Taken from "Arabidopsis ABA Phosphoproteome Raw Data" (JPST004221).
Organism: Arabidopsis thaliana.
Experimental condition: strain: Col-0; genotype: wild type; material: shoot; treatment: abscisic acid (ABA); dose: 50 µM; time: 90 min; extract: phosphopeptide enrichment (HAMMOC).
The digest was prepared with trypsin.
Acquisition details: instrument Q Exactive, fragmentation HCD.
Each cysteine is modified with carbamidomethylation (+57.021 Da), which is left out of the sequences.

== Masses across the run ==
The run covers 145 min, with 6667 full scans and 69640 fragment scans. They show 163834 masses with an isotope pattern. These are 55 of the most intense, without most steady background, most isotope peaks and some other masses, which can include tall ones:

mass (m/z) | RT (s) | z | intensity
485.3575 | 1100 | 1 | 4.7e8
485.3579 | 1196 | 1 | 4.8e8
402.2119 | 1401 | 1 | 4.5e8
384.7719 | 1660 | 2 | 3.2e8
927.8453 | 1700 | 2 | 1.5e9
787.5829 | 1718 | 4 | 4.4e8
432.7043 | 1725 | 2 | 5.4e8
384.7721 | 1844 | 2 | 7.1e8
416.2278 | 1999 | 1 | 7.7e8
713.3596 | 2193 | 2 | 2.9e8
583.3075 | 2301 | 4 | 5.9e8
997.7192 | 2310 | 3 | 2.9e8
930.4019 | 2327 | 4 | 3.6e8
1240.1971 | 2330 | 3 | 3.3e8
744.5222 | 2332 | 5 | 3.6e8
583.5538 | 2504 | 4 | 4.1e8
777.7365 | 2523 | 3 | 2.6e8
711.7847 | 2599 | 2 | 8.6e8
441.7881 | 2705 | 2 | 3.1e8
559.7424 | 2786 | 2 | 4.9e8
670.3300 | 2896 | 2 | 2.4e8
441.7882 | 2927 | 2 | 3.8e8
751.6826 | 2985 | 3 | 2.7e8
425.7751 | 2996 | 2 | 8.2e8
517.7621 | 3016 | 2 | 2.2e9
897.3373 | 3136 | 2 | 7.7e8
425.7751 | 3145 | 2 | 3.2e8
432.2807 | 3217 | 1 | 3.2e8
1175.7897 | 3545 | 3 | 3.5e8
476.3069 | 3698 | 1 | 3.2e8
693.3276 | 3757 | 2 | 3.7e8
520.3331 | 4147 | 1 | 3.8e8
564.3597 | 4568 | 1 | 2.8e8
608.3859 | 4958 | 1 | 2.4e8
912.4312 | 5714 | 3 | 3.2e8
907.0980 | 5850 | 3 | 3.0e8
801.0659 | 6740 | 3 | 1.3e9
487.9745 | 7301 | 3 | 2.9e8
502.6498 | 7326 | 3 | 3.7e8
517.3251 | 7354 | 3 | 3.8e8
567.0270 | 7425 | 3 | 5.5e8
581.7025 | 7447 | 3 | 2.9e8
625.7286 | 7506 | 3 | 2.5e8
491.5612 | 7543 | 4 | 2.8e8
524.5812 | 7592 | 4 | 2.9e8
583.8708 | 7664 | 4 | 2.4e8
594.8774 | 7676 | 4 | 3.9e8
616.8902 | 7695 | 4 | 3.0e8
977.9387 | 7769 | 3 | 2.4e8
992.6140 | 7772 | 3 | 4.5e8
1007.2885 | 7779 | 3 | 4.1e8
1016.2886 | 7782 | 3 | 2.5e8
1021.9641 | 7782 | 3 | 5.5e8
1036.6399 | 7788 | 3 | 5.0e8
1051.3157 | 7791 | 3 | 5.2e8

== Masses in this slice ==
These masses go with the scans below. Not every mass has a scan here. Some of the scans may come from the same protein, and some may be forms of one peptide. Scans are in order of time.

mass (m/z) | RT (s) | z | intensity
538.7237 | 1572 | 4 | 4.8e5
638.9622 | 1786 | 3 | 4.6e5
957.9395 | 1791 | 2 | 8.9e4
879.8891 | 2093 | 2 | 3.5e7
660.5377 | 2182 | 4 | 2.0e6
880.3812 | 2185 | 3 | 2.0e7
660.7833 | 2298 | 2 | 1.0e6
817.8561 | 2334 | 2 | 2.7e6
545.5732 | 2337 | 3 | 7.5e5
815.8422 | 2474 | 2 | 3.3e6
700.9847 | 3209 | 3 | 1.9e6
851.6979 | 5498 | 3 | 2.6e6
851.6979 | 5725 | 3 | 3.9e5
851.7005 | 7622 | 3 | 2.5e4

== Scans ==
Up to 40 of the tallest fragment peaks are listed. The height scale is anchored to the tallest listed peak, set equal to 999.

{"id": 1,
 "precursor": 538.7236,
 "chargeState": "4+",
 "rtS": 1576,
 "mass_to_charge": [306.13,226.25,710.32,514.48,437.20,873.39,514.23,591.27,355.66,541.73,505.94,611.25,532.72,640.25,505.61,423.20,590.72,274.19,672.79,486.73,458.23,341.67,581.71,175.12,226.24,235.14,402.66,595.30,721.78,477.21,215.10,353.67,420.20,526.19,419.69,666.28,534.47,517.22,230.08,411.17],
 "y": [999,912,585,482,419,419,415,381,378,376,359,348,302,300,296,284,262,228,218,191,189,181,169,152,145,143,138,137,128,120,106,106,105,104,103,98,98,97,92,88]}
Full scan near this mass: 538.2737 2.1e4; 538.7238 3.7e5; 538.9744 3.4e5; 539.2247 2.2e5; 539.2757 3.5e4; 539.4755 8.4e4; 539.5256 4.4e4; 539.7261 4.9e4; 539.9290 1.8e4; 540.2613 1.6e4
ID: SHRDDVYVEDDQHDS(ph)VR
Confidence: confident, 99%
From: Protein kinase domain-containing protein (AN1_LOCUS6378, A0A654EQ67)
Ion assignments: y1 175.12, int(DV) 215.10, y2 274.19, b5^2+ 306.13, b6^2+ 355.66, y6-NH3^2+ 402.66, y6^2+ 411.17, y7-H3PO4^2+ 419.69, y7-H3PO4^2+ isotope 420.20, b7^2+ 437.20, y4-H3PO4 458.23, y8-H3PO4^2+ 477.21, b8^2+ 486.73, p-H3PO4^4+ 514.23, p-H3PO4^4+ isotope 514.48, y8^2+ 526.19, p-NH3^4+ 534.47, y9-H3PO4^2+ 541.73, y9-H2O^2+ 581.71, y9^2+ 590.72, y10-H3PO4^2+ 591.27, y5-H3PO4 595.30, b5 611.25, y10^2+ 640.25, b11^2+ 666.28, y11-H3PO4^2+ 672.79, b6 710.32, y11^2+ 721.78, b7 873.39

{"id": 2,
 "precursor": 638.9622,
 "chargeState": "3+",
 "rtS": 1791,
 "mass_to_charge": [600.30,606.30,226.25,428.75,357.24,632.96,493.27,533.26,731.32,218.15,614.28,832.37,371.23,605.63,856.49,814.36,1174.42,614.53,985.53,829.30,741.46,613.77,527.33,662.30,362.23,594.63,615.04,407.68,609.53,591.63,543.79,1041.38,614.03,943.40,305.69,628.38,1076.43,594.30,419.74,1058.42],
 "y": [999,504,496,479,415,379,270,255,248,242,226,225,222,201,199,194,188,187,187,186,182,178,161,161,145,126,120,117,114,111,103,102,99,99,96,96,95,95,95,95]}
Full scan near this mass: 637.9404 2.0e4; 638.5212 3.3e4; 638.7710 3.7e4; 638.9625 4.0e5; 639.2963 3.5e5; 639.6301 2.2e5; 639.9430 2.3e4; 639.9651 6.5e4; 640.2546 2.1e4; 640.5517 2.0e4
ID: RKLETLDETS(ph)EGEEAK
Confidence: confident, 99%
From: U1-type domain-containing protein (Q8LFS1)
Ion assignments: y2 218.15, b5-H2O^2+ 305.69, b6-H2O^2+ 362.23, b6^2+ 371.23, b7-H2O^2+ 419.74, b7^2+ 428.75, b8^2+ 493.27, b4 527.33, y5 533.26, b9^2+ 543.79, p-H3PO4^3+ 606.30, b5 628.38, p-H2O^3+ 632.96, y6 662.30, y7-H3PO4 731.32, b6 741.46, y7 829.30, y8-H3PO4 832.37, b7 856.49, b8 985.53, y9-H2O 1041.38, y10-H3PO4 1076.43, y10 1174.42

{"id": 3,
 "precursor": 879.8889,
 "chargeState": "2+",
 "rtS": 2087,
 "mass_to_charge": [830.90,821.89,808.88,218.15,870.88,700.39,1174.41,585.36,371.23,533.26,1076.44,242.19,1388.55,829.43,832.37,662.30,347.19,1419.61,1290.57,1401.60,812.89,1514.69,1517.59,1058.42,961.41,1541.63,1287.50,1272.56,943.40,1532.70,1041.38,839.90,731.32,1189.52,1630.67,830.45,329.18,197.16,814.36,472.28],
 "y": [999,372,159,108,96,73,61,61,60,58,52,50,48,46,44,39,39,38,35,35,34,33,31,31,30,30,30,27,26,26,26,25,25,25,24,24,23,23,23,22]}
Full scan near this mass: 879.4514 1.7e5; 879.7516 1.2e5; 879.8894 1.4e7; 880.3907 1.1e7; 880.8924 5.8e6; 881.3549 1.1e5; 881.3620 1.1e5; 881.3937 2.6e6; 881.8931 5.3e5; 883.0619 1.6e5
Against scan 2, this peptide measures about 156.10 Da lighter. Recurring here: that scan's y2, y5, y6 and y10. Moved by the same mass: scan 2's b4 to 371.23 (b3 here), b5 to 472.28 (b4 here), b6 to 585.36 (b5 here), b7 to 700.39 (b6 here), b8 to 829.43 (b7 here).
ID: KLETLDETS(ph)EGEEAK
Confidence: probable, 90%
Alternative assignments: KLETLDET(ph)SEGEEAK (unlikely, 10%)
From: U1-type domain-containing protein (Q8LFS1)
Ion assignments (first sequence): y2 218.15, b2 242.19, y3-H2O 329.18, y3 347.19, b3 371.23, b4 472.28, y5 533.26, b5 585.36, y6 662.30, b6 700.39, y7-H3PO4 731.32, b7 829.43, p-H3PO4^2+ 830.90, y8-H3PO4 832.37, p-H2O^2+ 870.88, y9-H3PO4 961.41, y9-H2O 1041.38, y10-H3PO4 1076.44, y10 1174.41, y11-H3PO4 1189.52, y11 1287.50, y12-H3PO4 1290.57, y12 1388.55, y13-H3PO4 1419.61, b14-H3PO4 1514.69, y13 1517.59, y14-H3PO4 1532.70, b13 1541.63, y14 1630.67

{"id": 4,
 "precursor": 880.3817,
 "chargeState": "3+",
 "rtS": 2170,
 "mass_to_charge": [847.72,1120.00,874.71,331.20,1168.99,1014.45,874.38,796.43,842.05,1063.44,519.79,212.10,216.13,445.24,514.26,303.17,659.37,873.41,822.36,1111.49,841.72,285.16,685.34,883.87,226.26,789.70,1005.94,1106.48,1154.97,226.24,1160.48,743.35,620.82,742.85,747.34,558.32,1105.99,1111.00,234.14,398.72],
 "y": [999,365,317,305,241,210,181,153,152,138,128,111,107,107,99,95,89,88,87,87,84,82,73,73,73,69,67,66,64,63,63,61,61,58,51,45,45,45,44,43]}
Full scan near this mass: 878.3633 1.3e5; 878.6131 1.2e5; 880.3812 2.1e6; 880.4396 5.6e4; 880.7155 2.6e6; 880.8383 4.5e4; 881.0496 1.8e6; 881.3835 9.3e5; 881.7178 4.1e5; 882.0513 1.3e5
ID: SSKPNPFDS(ph)DDESDNKHTLNPSK
Confidence: confident, 99%
From: SNAP25 homologous protein SNAP33 (SNAP33, Q9S7P9)
Ion assignments: int(PN) 212.10, y2-H2O 216.13, y2 234.14, b3-H2O 285.16, b3 303.17, y3 331.20, y7^2+ 398.72, y4 445.24, b5 514.26, y9^2+ 519.79, y5 558.32, y11^2+ 620.82, y6 659.37, y12^2+ 685.34, y13^2+ 742.85, y13^2+ isotope 743.35, y7 796.43, y21^3+ 822.36, p-H3PO4^3+ 847.72, b8 873.41, p-H2O^3+ 874.38, p-NH3^3+ 874.71, y15^2+ 883.87, y18-H3PO4^2+ 1014.45, y18^2+ 1063.44, b20-H3PO4^2+ 1105.99, b20-H3PO4^2+ isotope 1106.48, y20-H3PO4^2+ 1120.00, b20^2+ 1154.97, y20-NH3^2+ 1160.48, y20^2+ 1168.99

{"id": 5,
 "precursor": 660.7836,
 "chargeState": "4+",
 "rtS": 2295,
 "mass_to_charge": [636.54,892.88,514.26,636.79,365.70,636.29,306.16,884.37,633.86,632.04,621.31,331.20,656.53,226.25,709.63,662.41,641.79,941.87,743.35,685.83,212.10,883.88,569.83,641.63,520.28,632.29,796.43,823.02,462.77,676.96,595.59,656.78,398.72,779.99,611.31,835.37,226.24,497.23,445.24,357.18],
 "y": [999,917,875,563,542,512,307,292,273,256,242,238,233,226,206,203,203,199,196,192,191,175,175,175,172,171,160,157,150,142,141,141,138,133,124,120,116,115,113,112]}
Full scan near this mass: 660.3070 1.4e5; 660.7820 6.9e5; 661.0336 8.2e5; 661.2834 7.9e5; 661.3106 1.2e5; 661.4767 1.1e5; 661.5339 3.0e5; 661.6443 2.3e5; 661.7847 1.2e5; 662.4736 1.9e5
Compared with scan 4, this peptide measures about 0.98 Da heavier. The peaks in common include that scan's b5, y3, y4, y7 and y7^2+. Shifted by that mass, divided by the ion's charge: scan 4's y9^2+ to 520.28.
ID: SSKPNPFDSDDES(ph)DN(deam)KHTLNPSK
Confidence: probable, 90%
From: SNAP25 homologous protein SNAP33 (SNAP33, Q9S7P9)
Ion assignments: int(PN) 212.10, b6^2+ 306.16, y3 331.20, y7^2+ 398.72, y4 445.24, y8^2+ 462.77, b5-NH3 497.23, b5 514.26, y9^2+ 520.28, b6 611.31, p-H3PO4^4+ 636.29, p-H3PO4^4+ isotope 636.54, p-H3PO4^4+ 2nd isotope 636.79, p-NH3^4+ 656.53, p-NH3^4+ isotope 656.78, y18^3+ 709.63, y20^3+ 779.99, y7 796.43, y15-H3PO4^2+ 835.37, y16-H3PO4^2+ 892.88, y16^2+ 941.87

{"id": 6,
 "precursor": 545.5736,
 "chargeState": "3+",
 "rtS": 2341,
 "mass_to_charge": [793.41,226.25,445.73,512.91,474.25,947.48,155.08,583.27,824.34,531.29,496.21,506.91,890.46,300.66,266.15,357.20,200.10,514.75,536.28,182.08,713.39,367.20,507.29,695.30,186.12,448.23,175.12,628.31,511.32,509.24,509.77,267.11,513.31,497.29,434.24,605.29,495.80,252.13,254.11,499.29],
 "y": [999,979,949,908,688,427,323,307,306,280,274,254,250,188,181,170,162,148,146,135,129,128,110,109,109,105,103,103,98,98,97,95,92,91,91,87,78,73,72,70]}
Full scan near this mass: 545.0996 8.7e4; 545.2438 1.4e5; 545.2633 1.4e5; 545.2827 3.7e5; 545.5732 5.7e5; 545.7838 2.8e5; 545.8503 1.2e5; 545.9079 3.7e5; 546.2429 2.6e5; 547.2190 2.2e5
ID: HELEEGELS(ph)PTASR
Confidence: confident, 99%
From: Paired amphipathic helix protein Sin3-like 6 (SNL6, Q9XIK6)
Ion assignments: y1 175.12, y5^2+ 266.15, b2 267.11, y6-H3PO4^2+ 300.66, y7-H3PO4^2+ 357.20, y4 434.24, b4 509.24, p-H3PO4^3+ 512.91, y10-H3PO4^2+ 514.75, y5 531.29, b6 695.30, y7-H3PO4 713.39, b7 824.34

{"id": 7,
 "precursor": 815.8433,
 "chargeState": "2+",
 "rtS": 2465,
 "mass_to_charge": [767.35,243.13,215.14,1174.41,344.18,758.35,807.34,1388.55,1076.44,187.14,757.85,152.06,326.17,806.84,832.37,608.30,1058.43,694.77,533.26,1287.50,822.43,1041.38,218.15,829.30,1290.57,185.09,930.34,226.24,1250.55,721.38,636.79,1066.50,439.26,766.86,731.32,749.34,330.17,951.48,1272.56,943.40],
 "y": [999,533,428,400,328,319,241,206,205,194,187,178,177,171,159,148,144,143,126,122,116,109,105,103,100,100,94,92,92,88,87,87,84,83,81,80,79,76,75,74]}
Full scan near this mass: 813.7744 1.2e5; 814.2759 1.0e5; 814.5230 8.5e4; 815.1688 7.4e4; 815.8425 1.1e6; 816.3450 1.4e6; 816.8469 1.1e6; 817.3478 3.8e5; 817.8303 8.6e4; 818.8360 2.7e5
Relative to scan 3, this peptide measures about 128.09 Da lighter. Shared peaks include scan 3's y2, y5, y10, y11 and y12. Moved by the same mass: that scan's b3 to 243.13 (b2 here), b4 to 344.18 (b3 here).
ID: LETLDETS(ph)EGEEAK
Confidence: probable, 95%
From: U1-type domain-containing protein (Q8LFS1)
Ion assignments: a2 215.14, y2 218.15, b2 243.13, b3-H2O 326.17, y3-NH3 330.17, b3 344.18, b4-H2O 439.26, y5 533.26, y12^2+ 694.77, y7-H3PO4 731.32, p-H3PO4^2+ 766.86, p-H2O^2+ 806.84, p-H2O^2+ isotope 807.34, y7 829.30, y8-H3PO4 832.37, y8 930.34, y9-H2O 1041.38, y10-H3PO4 1076.44, y10 1174.41, y11 1287.50, y12-H3PO4 1290.57, y12 1388.55

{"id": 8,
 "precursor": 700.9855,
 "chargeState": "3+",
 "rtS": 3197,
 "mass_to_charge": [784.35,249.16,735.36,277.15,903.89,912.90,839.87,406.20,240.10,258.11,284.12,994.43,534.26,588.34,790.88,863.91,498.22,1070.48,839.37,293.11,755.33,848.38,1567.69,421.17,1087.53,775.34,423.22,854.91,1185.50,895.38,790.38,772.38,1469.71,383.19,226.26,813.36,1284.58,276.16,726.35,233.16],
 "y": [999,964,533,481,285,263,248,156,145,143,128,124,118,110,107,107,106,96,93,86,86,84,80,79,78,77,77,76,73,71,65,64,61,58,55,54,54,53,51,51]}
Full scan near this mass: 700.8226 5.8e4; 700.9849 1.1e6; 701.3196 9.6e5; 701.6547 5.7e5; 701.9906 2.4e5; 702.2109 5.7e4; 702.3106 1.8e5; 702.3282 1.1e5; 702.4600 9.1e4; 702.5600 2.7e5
ID: LYEQPGEVDSLDS(ph)PSKEK
Confidence: probable, 95%
From: Alpha/beta-Hydrolases superfamily protein (At4g25770, F4JTD8)
Ion assignments: int(EQ-H2O) 240.10, a2 249.16, int(EQ) 258.11, y2 276.16, b2 277.15, int(PGE) 284.12, int(YE) 293.11, int(PGEV) 383.19, b3 406.20, int(YEQ) 421.17, int(PGEVD) 498.22, b4 534.26, y5 588.34, y14-H3PO4^2+ 735.36, y6 755.33, y7-H3PO4 772.38, y14-H2O^2+ 775.34, y14^2+ 784.35, y15-H2O^2+ 839.37, y15-NH3^2+ 839.87, y15^2+ 848.38, y16-H3PO4^2+ 863.91, y16-H2O^2+ 903.89, y16^2+ 912.90, y17^2+ 994.43, y9 1070.48, y10-H3PO4 1087.53, y10 1185.50, y11 1284.58, y14-H3PO4 1469.71, y14 1567.69

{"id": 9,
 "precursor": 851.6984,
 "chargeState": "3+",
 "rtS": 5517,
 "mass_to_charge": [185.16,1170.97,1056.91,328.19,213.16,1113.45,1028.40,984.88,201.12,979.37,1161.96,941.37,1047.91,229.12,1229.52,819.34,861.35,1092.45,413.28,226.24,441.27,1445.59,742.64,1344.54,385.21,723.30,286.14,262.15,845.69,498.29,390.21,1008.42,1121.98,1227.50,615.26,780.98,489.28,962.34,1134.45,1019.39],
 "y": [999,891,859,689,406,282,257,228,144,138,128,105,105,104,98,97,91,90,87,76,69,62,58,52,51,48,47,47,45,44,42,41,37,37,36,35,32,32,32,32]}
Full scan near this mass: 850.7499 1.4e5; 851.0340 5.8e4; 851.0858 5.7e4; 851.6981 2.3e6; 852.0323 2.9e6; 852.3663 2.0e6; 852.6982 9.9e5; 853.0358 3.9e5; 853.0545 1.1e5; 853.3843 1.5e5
ID: VIDLGSSCFETDHLCSY(ph)VQSR
Confidence: confident, 99%
From: Protein kinase domain-containing protein (AN1_LOCUS6378, A0A654EQ67)
Ion assignments: a2 185.16, int(ID-CO) 201.12, b2 213.16, int(ID) 229.12, y2 262.15, int(DLG) 286.14, b3 328.19, y3 390.21, a4 413.28, b4 441.27, y4 489.28, b5 498.29, y9^2+ 615.26, y11^2+ 723.30, y18^3+ 742.64, y19^3+ 780.98, y6 819.34, p-H2O^3+ 845.69, y13^2+ 861.35, y14^2+ 941.37, y7-NH3 962.34, y7 979.37, y15^2+ 984.88, y16-H2O^2+ 1019.39, y16^2+ 1028.40, y17-H2O^2+ 1047.91, y17^2+ 1056.91, y8 1092.45, y18^2+ 1113.45, y19-H2O^2+ 1161.96, y19^2+ 1170.97, y20^2+ 1227.50, y9 1229.52, y10 1344.54, y11 1445.59

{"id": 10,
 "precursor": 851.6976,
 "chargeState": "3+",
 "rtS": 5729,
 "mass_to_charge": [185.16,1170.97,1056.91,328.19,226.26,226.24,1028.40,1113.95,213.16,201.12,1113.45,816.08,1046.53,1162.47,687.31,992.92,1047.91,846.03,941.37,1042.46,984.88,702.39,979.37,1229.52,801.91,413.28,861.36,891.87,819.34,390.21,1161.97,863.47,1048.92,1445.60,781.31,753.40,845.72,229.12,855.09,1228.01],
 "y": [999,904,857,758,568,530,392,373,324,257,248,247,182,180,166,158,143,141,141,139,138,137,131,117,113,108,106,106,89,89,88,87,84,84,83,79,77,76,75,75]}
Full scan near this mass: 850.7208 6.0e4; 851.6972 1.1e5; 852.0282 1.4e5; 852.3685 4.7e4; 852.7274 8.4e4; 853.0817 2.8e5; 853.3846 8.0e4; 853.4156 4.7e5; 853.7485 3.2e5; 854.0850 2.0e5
Same precursor as scan 9, but 4 min later. Shared peaks include scan 9's y11, y13^2+, y14^2+, y15^2+, y16^2+, y17^2+, y18^2+ and y19^2+.
ID: VIDLGSSCFETDHLCSY(ph)VQSR
Confidence: confident, 99%
From: Protein kinase domain-containing protein (AN1_LOCUS6378, A0A654EQ67)
Ion assignments: a2 185.16, int(ID-CO) 201.12, b2 213.16, int(ID) 229.12, b3 328.19, y3 390.21, y6 819.34, y13^2+ 861.36, y14^2+ 941.37, y7 979.37, y15^2+ 984.88, y16^2+ 1028.40, y17-H2O^2+ 1047.91, y17^2+ 1056.91, y18^2+ 1113.45, y18^2+ isotope 1113.95, y19-H2O^2+ 1161.97, y19-H2O^2+ isotope 1162.47, y19^2+ 1170.97, y9 1229.52, y11 1445.60

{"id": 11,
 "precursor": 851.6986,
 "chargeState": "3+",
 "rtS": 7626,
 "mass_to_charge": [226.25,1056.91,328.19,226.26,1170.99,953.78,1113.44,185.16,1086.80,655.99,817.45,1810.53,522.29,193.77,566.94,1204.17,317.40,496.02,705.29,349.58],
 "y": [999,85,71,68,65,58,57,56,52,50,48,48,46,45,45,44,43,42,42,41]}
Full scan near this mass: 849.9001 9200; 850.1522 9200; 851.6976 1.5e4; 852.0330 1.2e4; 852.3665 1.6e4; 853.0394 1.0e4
ID: VIDLGSSCFETDHLCSYVQS(ph)R
Confidence: unlikely, 20%
Alternative assignments: VIDLGSSCFETDHLCS(ph)YVQSR (unlikely, 20%); VIDLGSS(ph)CFETDHLCSYVQSR (unlikely, 5%); VIDLGS(ph)SCFETDHLCSYVQSR (unlikely, 5%)
From: Protein kinase domain-containing protein (AN1_LOCUS6378, A0A654EQ67), if the peptide is right
Ion assignments (first sequence): a2 185.16, b3 328.19, y17^2+ 1056.91, y18^2+ 1113.44, y19^2+ 1170.99

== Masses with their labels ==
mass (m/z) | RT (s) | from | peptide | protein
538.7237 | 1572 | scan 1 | SHRDDVYVEDDQHDS(ph)VR | Protein kinase domain-containing protein (A0A654EQ67)
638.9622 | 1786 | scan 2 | RKLETLDETS(ph)EGEEAK | U1-type domain-containing protein (Q8LFS1)
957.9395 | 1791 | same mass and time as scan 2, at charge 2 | RKLETLDETS(ph)EGEEAK | U1-type domain-containing protein (Q8LFS1)
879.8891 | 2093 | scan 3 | KLETLDETS(ph)EGEEAK (site uncertain) | U1-type domain-containing protein (Q8LFS1)
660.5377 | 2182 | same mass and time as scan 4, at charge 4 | SSKPNPFDS(ph)DDESDNKHTLNPSK | SNAP33
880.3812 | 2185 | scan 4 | SSKPNPFDS(ph)DDESDNKHTLNPSK | SNAP33
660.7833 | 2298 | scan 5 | SSKPNPFDSDDES(ph)DN(deam)KHTLNPSK | SNAP33
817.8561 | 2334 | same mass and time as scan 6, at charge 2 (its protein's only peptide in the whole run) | HELEEGELS(ph)PTASR | SNL6 (rests on one peptide)
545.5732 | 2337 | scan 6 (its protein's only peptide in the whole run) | HELEEGELS(ph)PTASR | SNL6 (rests on one peptide)
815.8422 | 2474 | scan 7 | LETLDETS(ph)EGEEAK | U1-type domain-containing protein (Q8LFS1)
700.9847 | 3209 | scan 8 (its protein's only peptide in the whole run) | LYEQPGEVDSLDS(ph)PSKEK | Alpha/beta-Hydrolases superfamily protein (F4JTD8) (rests on one peptide)
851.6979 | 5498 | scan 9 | VIDLGSSCFETDHLCSY(ph)VQSR | Protein kinase domain-containing protein (A0A654EQ67)
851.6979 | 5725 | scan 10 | VIDLGSSCFETDHLCSY(ph)VQSR | Protein kinase domain-containing protein (A0A654EQ67)
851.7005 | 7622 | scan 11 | VIDLGSSCFETDHLCSYVQS(ph)R (only a guess) | Protein kinase domain-containing protein (A0A654EQ67), if the peptide is right

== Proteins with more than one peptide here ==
- Scans 1, 9 and 10: 2 peptides of Protein kinase domain-containing protein (AN1_LOCUS6378, A0A654EQ67). These scans cover residues 580-596 and 1006-1026 of its 1169 residues. Scan 11 may belong here too.
- Scans 2, 3 and 7: 3 peptides of U1-type domain-containing protein (Q8LFS1). These scans cover residues 176-191 of its 275 residues.